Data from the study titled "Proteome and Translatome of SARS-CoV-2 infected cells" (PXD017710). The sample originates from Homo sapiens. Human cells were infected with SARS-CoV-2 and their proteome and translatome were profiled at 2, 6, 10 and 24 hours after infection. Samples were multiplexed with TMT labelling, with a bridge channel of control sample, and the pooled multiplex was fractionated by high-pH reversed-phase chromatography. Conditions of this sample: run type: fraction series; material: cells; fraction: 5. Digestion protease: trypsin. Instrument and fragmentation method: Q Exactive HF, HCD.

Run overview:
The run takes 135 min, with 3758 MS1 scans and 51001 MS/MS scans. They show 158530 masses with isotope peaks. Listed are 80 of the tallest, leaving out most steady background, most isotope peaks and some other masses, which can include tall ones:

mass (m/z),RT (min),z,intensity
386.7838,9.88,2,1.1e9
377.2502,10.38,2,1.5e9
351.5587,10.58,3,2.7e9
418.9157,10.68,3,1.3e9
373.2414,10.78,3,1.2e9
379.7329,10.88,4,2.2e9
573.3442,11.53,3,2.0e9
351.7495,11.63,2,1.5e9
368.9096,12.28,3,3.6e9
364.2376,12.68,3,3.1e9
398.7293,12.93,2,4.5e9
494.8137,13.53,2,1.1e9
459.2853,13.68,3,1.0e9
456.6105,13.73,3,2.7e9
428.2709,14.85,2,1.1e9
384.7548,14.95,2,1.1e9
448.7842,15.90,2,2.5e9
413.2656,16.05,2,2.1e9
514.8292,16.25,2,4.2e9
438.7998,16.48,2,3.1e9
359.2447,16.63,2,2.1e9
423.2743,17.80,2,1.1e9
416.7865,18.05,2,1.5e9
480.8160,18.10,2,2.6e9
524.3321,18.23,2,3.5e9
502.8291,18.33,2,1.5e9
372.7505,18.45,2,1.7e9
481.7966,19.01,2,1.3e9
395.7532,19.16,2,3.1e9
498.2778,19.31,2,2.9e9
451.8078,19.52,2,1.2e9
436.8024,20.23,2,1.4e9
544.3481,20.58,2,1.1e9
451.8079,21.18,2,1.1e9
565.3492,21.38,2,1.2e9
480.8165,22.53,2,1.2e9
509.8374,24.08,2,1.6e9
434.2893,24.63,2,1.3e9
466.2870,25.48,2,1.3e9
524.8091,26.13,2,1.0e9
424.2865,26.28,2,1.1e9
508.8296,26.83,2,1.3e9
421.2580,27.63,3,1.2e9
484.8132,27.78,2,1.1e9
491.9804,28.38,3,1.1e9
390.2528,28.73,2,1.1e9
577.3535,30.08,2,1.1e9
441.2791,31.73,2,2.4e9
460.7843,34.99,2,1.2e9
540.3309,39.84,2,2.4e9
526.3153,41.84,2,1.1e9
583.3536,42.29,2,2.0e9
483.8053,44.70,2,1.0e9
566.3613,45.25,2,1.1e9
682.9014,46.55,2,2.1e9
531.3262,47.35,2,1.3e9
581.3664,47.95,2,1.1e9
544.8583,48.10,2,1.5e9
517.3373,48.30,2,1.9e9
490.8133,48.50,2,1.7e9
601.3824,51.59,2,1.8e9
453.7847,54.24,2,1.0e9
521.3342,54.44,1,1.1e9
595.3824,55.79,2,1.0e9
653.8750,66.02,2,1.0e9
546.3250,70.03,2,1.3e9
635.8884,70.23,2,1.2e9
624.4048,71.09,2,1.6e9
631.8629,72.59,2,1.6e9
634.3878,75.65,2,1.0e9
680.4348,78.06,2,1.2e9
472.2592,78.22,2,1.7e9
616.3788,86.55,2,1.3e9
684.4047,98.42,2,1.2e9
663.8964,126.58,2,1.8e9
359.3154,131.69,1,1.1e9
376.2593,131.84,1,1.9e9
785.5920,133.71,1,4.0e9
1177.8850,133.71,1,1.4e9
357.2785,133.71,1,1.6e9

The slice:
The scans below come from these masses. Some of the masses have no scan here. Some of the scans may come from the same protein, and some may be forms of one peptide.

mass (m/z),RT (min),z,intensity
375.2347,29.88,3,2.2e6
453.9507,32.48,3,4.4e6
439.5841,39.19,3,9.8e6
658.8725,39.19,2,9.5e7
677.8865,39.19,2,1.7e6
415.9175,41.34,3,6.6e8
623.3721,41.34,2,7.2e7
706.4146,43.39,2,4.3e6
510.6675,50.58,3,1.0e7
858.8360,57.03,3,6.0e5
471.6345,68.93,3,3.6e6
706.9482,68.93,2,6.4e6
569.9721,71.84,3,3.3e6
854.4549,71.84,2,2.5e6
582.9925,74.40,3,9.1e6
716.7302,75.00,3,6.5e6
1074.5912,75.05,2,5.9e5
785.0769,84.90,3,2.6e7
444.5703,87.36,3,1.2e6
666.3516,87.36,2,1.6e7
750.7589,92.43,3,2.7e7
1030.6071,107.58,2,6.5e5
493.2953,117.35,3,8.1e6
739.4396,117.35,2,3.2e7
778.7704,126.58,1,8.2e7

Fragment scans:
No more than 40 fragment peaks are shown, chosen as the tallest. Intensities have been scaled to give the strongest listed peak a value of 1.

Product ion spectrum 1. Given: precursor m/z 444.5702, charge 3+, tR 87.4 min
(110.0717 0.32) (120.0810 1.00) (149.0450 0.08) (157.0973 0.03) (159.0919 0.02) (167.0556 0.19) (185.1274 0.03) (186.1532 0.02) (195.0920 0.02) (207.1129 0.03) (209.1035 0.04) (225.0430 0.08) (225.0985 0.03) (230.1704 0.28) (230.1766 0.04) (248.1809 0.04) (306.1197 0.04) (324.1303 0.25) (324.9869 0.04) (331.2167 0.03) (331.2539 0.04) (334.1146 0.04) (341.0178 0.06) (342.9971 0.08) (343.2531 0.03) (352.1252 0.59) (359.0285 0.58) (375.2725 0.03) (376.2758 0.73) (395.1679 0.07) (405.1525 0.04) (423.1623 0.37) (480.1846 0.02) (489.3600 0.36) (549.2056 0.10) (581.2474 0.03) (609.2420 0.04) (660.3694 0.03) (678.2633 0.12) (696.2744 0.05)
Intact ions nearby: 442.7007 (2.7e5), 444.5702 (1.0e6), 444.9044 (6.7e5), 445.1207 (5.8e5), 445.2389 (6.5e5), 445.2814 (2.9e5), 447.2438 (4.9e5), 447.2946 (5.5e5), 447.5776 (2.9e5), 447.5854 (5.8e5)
Peak annotations: y1 +K(tmt) (376.2758), y2 +L (489.3600), b3 +(ac)-GDH (352.1252), b4 +A (423.1623), b5 +W (609.2420), b6 +S (696.2744), b3-H2O (334.1146), b4-H2O (405.1525), b6-H2O (678.2633), a3 (324.1303), a4 (395.1679), a5 (581.2474), int(HA) (209.1035), H immonium (110.0717), F immonium (120.0810), W immonium (159.0919), intact tag (230.1704)
Possible identities:
1) (ac)-GDHAWSFLK(tmt) - very strong, 99%
Protein: ADP/ATP translocase 1 (SLC25A4, P12235)

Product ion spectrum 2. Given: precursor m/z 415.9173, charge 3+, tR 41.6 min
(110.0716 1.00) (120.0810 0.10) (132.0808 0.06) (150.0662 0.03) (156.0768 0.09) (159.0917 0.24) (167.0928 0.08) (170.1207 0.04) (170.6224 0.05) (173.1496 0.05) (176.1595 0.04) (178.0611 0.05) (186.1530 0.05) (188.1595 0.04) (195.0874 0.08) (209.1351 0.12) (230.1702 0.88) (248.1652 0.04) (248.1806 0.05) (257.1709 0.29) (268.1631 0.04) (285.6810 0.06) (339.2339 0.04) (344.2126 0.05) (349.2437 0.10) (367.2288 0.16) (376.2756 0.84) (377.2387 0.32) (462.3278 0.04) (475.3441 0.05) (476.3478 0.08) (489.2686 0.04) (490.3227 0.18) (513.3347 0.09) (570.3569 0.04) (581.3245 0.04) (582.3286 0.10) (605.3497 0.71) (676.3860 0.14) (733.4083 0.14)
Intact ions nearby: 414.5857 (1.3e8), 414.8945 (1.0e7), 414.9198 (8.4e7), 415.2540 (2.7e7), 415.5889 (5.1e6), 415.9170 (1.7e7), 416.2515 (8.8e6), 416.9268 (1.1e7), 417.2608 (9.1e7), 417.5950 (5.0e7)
Peak annotations: y1 +K(tmt) (376.2756), y2 +H (513.3347), y2++ (257.1709), y3 +G (570.3569), y3++ (285.6810), b1 +(tmt)-F (377.2387), b2 +L (490.3227), b3 +D (605.3497), b4 +A (676.3860), b5 +G (733.4083), a1 (349.2437), a2 (462.3278), int(GH-CO) (167.0928), int(GH) (195.0874), H immonium (110.0716), F immonium (120.0810), intact tag (230.1702)
Possible identities:
1) (tmt)-FLDAGHK(tmt) - very strong, 99%
Protein: Protein disulfide-isomerase A3 (PDIA3, P30101)

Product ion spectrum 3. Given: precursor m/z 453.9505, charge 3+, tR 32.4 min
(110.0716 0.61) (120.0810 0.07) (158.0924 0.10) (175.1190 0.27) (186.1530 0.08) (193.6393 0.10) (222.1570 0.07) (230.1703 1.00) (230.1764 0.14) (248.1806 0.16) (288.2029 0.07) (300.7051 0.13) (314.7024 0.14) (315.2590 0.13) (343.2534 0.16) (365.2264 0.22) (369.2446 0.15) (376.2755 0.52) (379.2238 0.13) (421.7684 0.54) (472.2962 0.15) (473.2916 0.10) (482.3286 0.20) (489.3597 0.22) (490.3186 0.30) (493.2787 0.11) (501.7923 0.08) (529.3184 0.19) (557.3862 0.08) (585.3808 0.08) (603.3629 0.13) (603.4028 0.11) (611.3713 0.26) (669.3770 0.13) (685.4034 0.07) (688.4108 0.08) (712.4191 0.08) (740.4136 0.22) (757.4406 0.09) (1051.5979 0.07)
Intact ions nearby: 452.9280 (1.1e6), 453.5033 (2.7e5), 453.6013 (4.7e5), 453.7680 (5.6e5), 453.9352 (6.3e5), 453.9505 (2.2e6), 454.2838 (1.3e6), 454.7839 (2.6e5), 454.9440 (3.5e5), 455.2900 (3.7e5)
Peak annotations: y1 +K(tmt) (376.2755), y2 +N (490.3186), y3 +L (603.4028), b1++ +(tmt)-R (193.6393), b3++ +IE (314.7024), b4 +E (757.4406), b4++ (379.2238), y2-NH3 (473.2916), b2-NH3 (482.3286), b3-NH3 (611.3713), b4-NH3 (740.4136), intact tag (230.1703)
Possible identities:
1) (tmt)-RIEELNK(tmt) - very strong, 99%
Protein: Metastasis-associated protein MTA2 (MTA2, O94776) (or a close relative)

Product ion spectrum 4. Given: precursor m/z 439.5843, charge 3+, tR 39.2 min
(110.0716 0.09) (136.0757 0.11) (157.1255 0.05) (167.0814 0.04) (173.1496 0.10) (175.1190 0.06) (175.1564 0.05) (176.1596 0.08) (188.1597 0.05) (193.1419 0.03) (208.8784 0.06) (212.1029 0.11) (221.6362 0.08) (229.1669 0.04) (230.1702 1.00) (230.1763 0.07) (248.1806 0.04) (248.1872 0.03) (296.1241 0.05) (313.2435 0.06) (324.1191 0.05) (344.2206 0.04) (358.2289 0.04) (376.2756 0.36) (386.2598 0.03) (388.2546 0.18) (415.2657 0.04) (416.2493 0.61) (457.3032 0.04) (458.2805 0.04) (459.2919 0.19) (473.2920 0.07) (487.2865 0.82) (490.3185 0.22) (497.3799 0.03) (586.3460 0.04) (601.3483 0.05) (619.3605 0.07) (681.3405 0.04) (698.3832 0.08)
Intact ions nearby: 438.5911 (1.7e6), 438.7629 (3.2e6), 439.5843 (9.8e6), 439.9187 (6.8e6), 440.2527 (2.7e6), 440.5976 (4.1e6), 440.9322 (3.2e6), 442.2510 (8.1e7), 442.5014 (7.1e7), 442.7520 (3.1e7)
Peak annotations: y1 +K(tmt) (376.2756), y2 +N (490.3185), y3 +E (619.3605), b1 +(tmt)-W (416.2493), b2 +A (487.2865), b4 +PN (698.3832), y2-NH3 (473.2920), y3-H2O (601.3483), a1 (388.2546), a2 (459.2919), int(PN) (212.1029), intact tag (230.1702)
Possible identities:
1) (tmt)-WAPNENK(tmt) - very strong, 99%
Protein: Actin-related protein 2/3 complex subunit 1B (ARPC1B, O15143)

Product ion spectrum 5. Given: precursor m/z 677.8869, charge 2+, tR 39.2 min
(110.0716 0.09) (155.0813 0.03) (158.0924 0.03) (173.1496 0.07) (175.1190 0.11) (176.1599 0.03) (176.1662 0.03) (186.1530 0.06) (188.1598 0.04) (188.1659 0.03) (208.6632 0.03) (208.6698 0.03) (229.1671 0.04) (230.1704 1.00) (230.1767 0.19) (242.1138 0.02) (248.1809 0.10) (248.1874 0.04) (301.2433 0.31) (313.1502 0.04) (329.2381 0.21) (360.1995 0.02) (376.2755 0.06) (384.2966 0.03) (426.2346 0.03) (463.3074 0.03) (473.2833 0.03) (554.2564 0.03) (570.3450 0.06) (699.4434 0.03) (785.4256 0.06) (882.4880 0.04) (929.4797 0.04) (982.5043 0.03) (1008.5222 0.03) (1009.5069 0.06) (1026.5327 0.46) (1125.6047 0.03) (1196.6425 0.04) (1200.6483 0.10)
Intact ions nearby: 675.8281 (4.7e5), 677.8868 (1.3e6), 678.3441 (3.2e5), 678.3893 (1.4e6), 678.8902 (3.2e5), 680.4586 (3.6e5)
Peak annotations: y1 +R (175.1190), y3 +AN (360.1995), y4 +L (473.2833), y7 +PTN (785.4256), y9 +GS (929.4797), y10 +P (1026.5327), b1 +(tmt)-V (329.2381), b4 +PGS (570.3450), b7 +PTN (882.4880), y1-NH3 (158.0924), y10-H2O (1008.5222), y10-NH3 (1009.5069), a1 (301.2433), int(PGS) (242.1138), int(PTN) (313.1502), int(PTNL) (426.2346), int(PGSPTN) (554.2564), intact tag (230.1704)
Possible identities:
1) (tmt)-VPGSPTNLANR - very strong, 99%
Protein: Basement membrane-specific heparan sulfate proteoglycan core protein (HSPG2, P98160)

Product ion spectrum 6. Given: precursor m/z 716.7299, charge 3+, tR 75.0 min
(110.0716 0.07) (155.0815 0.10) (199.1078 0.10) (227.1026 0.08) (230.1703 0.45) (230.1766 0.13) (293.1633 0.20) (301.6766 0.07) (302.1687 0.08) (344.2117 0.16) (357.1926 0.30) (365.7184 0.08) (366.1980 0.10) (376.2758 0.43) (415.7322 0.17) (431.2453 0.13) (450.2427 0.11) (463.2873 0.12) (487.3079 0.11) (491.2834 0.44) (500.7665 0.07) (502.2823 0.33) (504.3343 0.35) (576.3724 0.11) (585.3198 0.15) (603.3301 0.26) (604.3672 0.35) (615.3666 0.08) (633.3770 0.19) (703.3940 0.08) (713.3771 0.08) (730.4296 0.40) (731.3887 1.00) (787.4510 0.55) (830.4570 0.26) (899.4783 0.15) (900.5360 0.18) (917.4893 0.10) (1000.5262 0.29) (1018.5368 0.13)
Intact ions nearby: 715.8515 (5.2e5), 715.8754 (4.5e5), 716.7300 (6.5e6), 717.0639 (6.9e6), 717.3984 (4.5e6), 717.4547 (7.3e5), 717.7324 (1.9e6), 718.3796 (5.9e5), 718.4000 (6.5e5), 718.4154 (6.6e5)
Peak annotations: y1 +K(tmt) (376.2758), y2 +Q (504.3343), y3 +E (633.3770), y4 +P (730.4296), y4++ (365.7184), y5 +G (787.4510), y6 +L (900.5360), b1 +(tmt)-N (344.2117), b2 +S (431.2453), b3 +A (502.2823), b4 +T (603.3301), b5 +Q (731.3887), b6 +V (830.4570), b7 +S (917.4893), b8 +T (1018.5368), y2-NH3 (487.3079), y3-H2O (615.3666), b4-H2O (585.3198), b5-H2O (713.3771), b7-H2O (899.4783), b8-H2O (1000.5262), a5 (703.3940), int(GP) (155.0815), int(PE-CO) (199.1078), int(PE) (227.1026), intact tag (230.1703)
Possible identities:
1) (tmt)-NSATQVSTMVLGPEQK(tmt) - very strong, 99%
Protein: Isoform 3 of Natural resistance-associated macrophage protein 2 (SLC11A2, P49281-3)

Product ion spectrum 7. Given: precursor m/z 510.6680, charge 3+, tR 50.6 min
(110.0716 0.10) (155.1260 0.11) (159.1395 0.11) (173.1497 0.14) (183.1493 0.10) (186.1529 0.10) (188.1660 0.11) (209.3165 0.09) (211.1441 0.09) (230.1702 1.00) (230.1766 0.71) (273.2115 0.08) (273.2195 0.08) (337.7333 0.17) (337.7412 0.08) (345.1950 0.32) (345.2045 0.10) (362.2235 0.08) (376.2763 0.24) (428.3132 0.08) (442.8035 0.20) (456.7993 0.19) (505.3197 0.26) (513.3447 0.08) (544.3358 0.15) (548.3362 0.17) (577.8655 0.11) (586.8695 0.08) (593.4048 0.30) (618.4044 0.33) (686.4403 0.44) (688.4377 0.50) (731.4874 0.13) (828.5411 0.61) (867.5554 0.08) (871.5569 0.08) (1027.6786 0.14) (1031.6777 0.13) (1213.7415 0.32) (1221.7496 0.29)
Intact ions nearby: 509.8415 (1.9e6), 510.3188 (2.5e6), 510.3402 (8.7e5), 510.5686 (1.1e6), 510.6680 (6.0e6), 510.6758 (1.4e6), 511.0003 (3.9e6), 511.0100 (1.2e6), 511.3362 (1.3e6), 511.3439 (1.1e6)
Peak annotations: y1 +K(tmt) (376.2763), y2 +E (505.3197), y3 +L (618.4044), y5 +LP (828.5411), y6++ +K(tmt) (593.4048), b1 +(tmt)-D (345.1950), b4++ +K(tmt)LP (456.7993), b5++ +L (513.3447), b6++ +E (577.8655), intact tag (230.1702)
Possible identities:
1) (tmt)-DK(tmt)LPLEK(tmt) - weak, 50%
2) (tmt)-DK(tmt)PLLEK(tmt) - weak, 45%
These differ by one swap of neighbours.
Protein: Histone acetyltransferase KAT2B (KAT2B, Q92831), if the peptide is right

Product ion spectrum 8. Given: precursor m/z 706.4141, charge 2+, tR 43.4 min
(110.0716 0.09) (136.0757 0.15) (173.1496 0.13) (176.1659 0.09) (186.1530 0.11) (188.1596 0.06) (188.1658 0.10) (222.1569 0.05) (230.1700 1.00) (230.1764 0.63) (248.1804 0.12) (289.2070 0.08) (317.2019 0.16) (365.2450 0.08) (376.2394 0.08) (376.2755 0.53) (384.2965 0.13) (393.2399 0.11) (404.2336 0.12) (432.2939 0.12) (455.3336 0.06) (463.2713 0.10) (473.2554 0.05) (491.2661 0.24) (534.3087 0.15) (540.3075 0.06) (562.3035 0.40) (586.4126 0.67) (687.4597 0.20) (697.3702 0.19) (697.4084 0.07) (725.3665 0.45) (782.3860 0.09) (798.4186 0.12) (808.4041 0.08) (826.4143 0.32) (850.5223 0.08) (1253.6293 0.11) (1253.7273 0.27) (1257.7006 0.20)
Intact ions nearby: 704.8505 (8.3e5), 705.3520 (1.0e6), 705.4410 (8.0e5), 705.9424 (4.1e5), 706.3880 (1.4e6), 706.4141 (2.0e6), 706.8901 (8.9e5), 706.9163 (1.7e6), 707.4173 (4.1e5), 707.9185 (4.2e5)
Peak annotations: y1 +K(tmt) (376.2755), y3 +PL (586.4126), y4 +T (687.4597), y5 +Y (850.5223), b1 +(tmt)-S (317.2019), b2 +S (404.2336), b3 +S (491.2661), b4 +A (562.3035), b5 +Y (725.3665), b6 +T (826.4143), b3-H2O (473.2554), b6-H2O (808.4041), a1 (289.2070), a2 (376.2394), a3 (463.2713), a4 (534.3087), a5 (697.3702), a6 (798.4186), prec-H2O++ (697.4084), Y immonium (136.0757), intact tag (230.1700)
Possible identities:
1) (tmt)-SSSAYTPLK(tmt) - very strong, 99%
Protein: Natural cytotoxicity triggering receptor 3 ligand 1 (NCR3LG1, Q68D85)

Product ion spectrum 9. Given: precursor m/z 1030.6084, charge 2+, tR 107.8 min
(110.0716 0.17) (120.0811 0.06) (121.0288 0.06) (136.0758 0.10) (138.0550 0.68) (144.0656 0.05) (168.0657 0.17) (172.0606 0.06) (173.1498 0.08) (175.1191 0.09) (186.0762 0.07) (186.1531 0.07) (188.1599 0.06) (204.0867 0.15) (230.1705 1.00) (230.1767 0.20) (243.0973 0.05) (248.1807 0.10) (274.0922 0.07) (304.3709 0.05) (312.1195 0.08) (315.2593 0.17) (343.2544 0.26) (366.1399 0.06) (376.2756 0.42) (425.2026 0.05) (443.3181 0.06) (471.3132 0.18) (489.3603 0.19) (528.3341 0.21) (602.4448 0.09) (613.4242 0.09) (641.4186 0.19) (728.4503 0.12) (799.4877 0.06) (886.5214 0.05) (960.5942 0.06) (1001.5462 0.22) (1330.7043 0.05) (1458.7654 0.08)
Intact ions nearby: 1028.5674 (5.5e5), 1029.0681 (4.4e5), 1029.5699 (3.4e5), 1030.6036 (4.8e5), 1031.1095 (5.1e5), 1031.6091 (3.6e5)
Peak annotations: y1 +K(tmt) (376.2756), y2 +I (489.3603), y3 +I (602.4448), y6 +TEQ (960.5942), b1 +(tmt)-L (343.2544), b2 +Q (471.3132), b3 +G (528.3341), b4 +L (641.4186), b5 +S (728.4503), b6 +A (799.4877), b7 +S (886.5214), b8 +D (1001.5462), b11 +VTE (1330.7043), b12 +Q (1458.7654), a1 (315.2593), a2 (443.3181), a4 (613.4242), intact tag (230.1705)
Possible identities:
1) (tmt)-LQGLSASDVTEQIIK(tmt) - very strong, 99%
Protein: Methyl-CpG-binding domain protein 2 (MBD2, Q9UBB5)

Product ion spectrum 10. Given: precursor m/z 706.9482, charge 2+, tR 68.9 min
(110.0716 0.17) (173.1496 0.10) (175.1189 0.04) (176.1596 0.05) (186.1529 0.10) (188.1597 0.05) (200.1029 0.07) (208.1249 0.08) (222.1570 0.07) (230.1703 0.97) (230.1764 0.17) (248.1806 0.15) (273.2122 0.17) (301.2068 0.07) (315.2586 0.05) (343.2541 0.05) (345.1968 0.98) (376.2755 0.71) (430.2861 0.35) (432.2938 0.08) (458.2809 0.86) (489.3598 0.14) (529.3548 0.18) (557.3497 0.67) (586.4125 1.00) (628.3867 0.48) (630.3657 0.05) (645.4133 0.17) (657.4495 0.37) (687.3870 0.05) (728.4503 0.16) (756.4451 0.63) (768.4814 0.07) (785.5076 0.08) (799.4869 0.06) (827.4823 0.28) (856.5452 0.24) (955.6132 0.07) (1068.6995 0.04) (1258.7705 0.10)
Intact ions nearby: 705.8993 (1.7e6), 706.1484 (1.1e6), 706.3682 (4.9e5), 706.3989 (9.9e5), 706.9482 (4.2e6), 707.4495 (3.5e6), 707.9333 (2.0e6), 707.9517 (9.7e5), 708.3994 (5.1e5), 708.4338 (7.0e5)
Peak annotations: y1 +K(tmt) (376.2755), y2 +L (489.3598), y3 +P (586.4125), y4 +A (657.4495), y5 +Q (785.5076), y6 +A (856.5452), y7 +V (955.6132), y8 +L (1068.6995), b1 +(tmt)-D (345.1968), b2 +L (458.2809), b3 +V (557.3497), b4 +A (628.3867), b5 +Q (756.4451), b6 +A (827.4823), y5-NH3 (768.4814), a2 (430.2861), a3 (529.3548), a5 (728.4503), a6 (799.4869), int(AQ) (200.1029), intact tag (230.1703)
Possible identities:
1) (tmt)-DLVAQAPLK(tmt) - very strong, 99%
Protein: Metastasis-associated protein MTA2 (MTA2, O94776)

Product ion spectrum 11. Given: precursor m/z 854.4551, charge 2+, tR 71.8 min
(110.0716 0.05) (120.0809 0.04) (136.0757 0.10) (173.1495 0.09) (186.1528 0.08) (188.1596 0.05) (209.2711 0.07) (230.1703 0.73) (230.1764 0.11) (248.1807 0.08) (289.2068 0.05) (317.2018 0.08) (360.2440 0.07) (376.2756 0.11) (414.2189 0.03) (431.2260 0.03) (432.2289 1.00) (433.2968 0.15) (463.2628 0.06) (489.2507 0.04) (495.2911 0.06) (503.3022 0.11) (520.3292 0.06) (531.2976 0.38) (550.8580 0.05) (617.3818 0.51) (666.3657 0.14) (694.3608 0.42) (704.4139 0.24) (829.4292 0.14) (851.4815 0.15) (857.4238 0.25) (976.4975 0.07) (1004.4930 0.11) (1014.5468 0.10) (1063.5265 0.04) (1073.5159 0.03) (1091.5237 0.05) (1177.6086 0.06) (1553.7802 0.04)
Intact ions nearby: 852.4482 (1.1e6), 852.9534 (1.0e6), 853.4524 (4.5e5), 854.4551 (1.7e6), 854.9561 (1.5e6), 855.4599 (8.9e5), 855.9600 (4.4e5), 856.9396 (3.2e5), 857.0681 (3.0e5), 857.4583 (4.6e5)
Peak annotations: y1 +K(tmt) (376.2756), y2 +G (433.2968), y3 +S (520.3292), y4 +P (617.3818), y5 +S (704.4139), y6 +F (851.4815), y7 +Y (1014.5468), y8 +Y (1177.6086), b1 +(tmt)-S (317.2018), b2 +D (432.2289), b3 +V (531.2976), b4 +Y (694.3608), b5 +Y (857.4238), b6 +F (1004.4930), b7 +S (1091.5237), b2-H2O (414.2189), b7-H2O (1073.5159), a1 (289.2068), a3 (503.3022), a4 (666.3657), a5 (829.4292), a6 (976.4975), a7 (1063.5265), F immonium (120.0809), Y immonium (136.0757), intact tag (230.1703)
Possible identities:
1) (tmt)-SDVYYFSPSGK(tmt) - very strong, 99%
Protein: Methyl-CpG-binding domain protein 2 (MBD2, Q9UBB5)

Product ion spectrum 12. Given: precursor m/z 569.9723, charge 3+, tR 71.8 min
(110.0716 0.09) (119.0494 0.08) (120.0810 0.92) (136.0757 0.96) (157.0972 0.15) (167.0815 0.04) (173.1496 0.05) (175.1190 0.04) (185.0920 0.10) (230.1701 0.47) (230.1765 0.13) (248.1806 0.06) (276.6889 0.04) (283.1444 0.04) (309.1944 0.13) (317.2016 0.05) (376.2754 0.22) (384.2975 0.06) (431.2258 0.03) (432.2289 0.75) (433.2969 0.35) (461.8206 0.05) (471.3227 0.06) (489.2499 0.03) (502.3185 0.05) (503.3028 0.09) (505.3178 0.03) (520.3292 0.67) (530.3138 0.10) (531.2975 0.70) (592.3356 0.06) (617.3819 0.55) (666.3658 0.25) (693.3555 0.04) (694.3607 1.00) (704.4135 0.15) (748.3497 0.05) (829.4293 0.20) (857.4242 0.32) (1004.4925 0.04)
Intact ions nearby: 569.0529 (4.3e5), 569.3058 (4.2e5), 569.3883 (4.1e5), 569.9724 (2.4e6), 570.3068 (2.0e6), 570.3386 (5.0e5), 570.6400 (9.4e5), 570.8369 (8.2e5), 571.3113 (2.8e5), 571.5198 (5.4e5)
The same neutral mass as scan 11, at another charge and at about the same time. The peaks in common include scan 11's b4, b5, b6, y1, y2, y3, y4 and y5.
Peak annotations: y1 +K(tmt) (376.2754), y2 +G (433.2969), y3 +S (520.3292), y4 +P (617.3819), y4++ (309.1944), y5 +S (704.4135), b1 +(tmt)-S (317.2016), b2 +D (432.2289), b3 +V (531.2975), b4 +Y (694.3607), b5 +Y (857.4242), b6 +F (1004.4925), y3-H2O (502.3185), a3 (503.3028), a4 (666.3658), a5 (829.4293), int(SP-CO) (157.0972), int(SP-H2O) (167.0815), int(SP) (185.0920), F immonium (120.0810), Y immonium (136.0757), intact tag (230.1701)
Possible identities:
1) (tmt)-SDVYYFSPSGK(tmt) - very strong, 99%
Protein: Methyl-CpG-binding domain protein 2 (MBD2, Q9UBB5)

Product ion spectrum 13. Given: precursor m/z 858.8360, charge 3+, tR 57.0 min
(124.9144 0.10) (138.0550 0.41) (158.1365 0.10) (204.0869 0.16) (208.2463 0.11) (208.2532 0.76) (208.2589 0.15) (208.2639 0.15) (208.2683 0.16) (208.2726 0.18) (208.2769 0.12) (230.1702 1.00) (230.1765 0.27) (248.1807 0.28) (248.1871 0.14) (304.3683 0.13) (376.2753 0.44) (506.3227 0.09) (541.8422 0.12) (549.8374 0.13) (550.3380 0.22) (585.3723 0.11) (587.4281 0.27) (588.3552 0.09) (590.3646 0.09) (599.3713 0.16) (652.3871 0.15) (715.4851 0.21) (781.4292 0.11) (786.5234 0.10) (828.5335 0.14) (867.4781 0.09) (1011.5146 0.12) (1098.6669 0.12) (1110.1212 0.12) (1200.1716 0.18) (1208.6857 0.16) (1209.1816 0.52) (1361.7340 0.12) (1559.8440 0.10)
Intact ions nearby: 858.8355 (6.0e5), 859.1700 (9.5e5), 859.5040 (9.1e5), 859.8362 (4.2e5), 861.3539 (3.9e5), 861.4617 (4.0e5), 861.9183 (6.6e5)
Peak annotations: y1 +K(tmt) (376.2753), y3 +EF (652.3871), y4 +E (781.4292), y6 +TE (1011.5146), b1 +(tmt)-K(tmt) (587.4281), b2 +Q (715.4851), b3 +A (786.5234), b6++ +GPA (506.3227), b7 +S (1098.6669), b7++ (549.8374), b8++ +V (599.3713), b8-H2O++ (590.3646), intact tag (230.1702)
Possible identities:
1) (tmt)-K(tmt)QAGPASVPLRTEEEFK(tmt) - very strong, 99%
Protein: Protein disulfide-isomerase A3 (PDIA3, P30101)

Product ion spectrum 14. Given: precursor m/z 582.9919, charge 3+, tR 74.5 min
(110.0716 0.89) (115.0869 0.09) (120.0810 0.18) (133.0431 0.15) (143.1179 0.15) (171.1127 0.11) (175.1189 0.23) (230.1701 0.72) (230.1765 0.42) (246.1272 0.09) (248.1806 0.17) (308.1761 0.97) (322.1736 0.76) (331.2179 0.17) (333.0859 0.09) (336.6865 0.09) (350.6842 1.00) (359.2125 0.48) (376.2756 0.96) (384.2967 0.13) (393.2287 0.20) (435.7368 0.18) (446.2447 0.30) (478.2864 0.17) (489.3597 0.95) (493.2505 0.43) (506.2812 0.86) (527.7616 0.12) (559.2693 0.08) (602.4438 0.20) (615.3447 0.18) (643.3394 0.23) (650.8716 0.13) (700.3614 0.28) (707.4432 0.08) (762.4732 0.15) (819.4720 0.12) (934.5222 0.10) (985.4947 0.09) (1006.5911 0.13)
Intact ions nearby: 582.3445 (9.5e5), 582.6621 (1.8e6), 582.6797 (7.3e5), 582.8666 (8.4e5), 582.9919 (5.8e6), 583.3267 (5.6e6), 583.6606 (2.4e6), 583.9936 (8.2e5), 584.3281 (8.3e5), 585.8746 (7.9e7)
Peak annotations: y1 +K(tmt) (376.2756), y2 +I (489.3597), y3 +I (602.4438), y4 +C(cam) (762.4732), y6 +GD (934.5222), b1 +(tmt)-E (359.2125), b2 +F (506.2812), b3 +H (643.3394), b3++ (322.1736), b4 +G (700.3614), b4++ (350.6842), b6++ +LG (435.7368), b7 +D (985.4947), b7++ (493.2505), a1 (331.2179), a2 (478.2864), a3 (615.3447), int(GL-CO) (143.1179), int(GL) (171.1127), int(GDC(cam)) (333.0859), H immonium (110.0716), F immonium (120.0810), C(cam) immonium (133.0431), intact tag (230.1701)
Possible identities:
1) (tmt)-EFHGLGDC(cam)IIK(tmt) - very strong, 99%
Protein: ADP/ATP translocase 1 (SLC25A4, P12235)

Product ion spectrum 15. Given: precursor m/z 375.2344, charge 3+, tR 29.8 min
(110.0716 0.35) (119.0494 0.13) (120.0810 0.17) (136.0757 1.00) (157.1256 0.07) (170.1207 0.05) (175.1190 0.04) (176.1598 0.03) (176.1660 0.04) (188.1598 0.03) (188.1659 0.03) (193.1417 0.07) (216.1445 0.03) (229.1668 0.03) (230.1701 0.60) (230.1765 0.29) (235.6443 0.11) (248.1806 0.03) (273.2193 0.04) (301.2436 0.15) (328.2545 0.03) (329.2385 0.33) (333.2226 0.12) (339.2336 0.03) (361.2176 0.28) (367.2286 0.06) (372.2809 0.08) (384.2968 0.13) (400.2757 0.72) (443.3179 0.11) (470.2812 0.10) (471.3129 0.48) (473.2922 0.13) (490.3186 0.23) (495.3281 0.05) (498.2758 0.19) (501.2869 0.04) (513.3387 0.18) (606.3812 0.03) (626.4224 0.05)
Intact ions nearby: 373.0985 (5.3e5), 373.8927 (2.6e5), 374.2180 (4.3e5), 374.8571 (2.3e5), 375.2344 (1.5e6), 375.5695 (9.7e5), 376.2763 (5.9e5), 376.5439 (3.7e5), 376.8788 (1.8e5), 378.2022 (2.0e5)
Peak annotations: y3 +GGK(tmt) (490.3186), b1 +(tmt)-V (329.2385), b2 +A (400.2757), b3 +A (471.3129), y3-NH3 (473.2922), a1 (301.2436), a2 (372.2809), a3 (443.3179), Y immonium (136.0757), intact tag (230.1701)
Possible identities:
1) (tmt)-VAAYGGK(tmt) - moderate, 70%
2) something unlisted - very weak, 30%
Protein: Basement membrane-specific heparan sulfate proteoglycan core protein (HSPG2, P98160), if the peptide is right

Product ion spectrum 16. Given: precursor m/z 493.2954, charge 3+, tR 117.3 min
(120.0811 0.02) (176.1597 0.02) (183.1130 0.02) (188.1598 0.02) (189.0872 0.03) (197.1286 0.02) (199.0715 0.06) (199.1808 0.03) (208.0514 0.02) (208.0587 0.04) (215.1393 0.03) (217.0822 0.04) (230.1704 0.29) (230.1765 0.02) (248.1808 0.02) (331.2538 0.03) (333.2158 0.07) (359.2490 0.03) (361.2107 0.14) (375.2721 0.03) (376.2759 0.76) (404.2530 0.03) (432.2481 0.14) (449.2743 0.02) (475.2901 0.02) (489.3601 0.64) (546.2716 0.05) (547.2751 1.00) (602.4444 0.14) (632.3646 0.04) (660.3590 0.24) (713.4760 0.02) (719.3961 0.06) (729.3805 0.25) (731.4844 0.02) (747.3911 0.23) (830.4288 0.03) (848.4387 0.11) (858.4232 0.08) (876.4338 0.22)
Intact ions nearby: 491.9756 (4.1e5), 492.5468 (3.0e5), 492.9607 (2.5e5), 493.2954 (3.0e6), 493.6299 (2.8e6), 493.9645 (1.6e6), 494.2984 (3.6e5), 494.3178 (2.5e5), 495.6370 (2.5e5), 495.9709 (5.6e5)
Peak annotations: y1 +K(tmt) (376.2759), y2 +L (489.3601), y3 +L (602.4444), y4 +E (731.4844), b1 +(tmt)-M (361.2107), b2 +A (432.2481), b3 +D (547.2751), b4 +L (660.3590), b5 +S (747.3911), b6 +E (876.4338), y1-NH3 (359.2490), y4-H2O (713.4760), b5-H2O (729.3805), b6-H2O (858.4232), a1 (333.2158), a2 (404.2530), a4 (632.3646), a5 (719.3961), a6 (848.4387), int(SE-CO) (189.0872), int(SE-H2O) (199.0715), int(SE) (217.0822), intact tag (230.1704)
Possible identities:
1) (tmt)-MADLSELLK(tmt) - very strong, 99%
Protein: Heme oxygenase 2 (HMOX2, P30519)

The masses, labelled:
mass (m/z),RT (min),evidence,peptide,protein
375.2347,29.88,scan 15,(tmt)-VAAYGGK(tmt) (uncertain),"HSPG2, if the peptide is right"
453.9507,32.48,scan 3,(tmt)-RIEELNK(tmt),MTA2 (or a close relative)
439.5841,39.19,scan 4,(tmt)-WAPNENK(tmt),ARPC1B
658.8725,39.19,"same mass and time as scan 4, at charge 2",(tmt)-WAPNENK(tmt),ARPC1B
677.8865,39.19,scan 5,(tmt)-VPGSPTNLANR,HSPG2
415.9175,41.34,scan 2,(tmt)-FLDAGHK(tmt),PDIA3
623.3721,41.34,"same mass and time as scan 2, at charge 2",(tmt)-FLDAGHK(tmt),PDIA3
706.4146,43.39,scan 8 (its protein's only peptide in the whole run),(tmt)-SSSAYTPLK(tmt),NCR3LG1 (rests on one peptide)
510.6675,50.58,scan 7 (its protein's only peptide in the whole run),(tmt)-DK(tmt)LPLEK(tmt) (uncertain),"KAT2B, if the peptide is right (rests on one peptide)"
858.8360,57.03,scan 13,(tmt)-K(tmt)QAGPASVPLRTEEEFK(tmt),PDIA3
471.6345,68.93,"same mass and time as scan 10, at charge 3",(tmt)-DLVAQAPLK(tmt),MTA2
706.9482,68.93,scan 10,(tmt)-DLVAQAPLK(tmt),MTA2
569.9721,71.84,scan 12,(tmt)-SDVYYFSPSGK(tmt),MBD2
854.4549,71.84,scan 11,(tmt)-SDVYYFSPSGK(tmt),MBD2
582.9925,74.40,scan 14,(tmt)-EFHGLGDC(cam)IIK(tmt),SLC25A4
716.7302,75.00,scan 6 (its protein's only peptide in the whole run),(tmt)-NSATQVSTMVLGPEQK(tmt),SLC11A2 (rests on one peptide)
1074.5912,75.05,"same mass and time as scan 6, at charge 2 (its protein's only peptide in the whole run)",(tmt)-NSATQVSTMVLGPEQK(tmt),SLC11A2 (rests on one peptide)
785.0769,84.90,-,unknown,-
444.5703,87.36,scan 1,(ac)-GDHAWSFLK(tmt),SLC25A4
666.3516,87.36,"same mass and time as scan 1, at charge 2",(ac)-GDHAWSFLK(tmt),SLC25A4
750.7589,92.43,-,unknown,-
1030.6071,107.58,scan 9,(tmt)-LQGLSASDVTEQIIK(tmt),MBD2
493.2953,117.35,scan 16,(tmt)-MADLSELLK(tmt),HMOX2
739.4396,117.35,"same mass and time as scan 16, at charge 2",(tmt)-MADLSELLK(tmt),HMOX2
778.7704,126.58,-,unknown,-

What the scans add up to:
- Scans 1 and 14: 2 peptides of ADP/ATP translocase 1 (SLC25A4, P12235). These scans cover residues 2-10 and 153-163 of its 298 residues.
- Scans 2 and 13: 2 peptides of Protein disulfide-isomerase A3 (PDIA3, P30101). These scans cover residues 130-146 and 290-296 of its 505 residues.
- Scans 3 and 10: 2 peptides of Metastasis-associated protein MTA2 (MTA2, O94776). These scans cover residues 26-32 and 523-531 of its 668 residues. 1 of the peptides could also come from a close relative.
- Scans 9, 11 and 12: 2 peptides of Methyl-CpG-binding domain protein 2 (MBD2, Q9UBB5). These scans cover residues 175-185 and 287-301 of its 411 residues.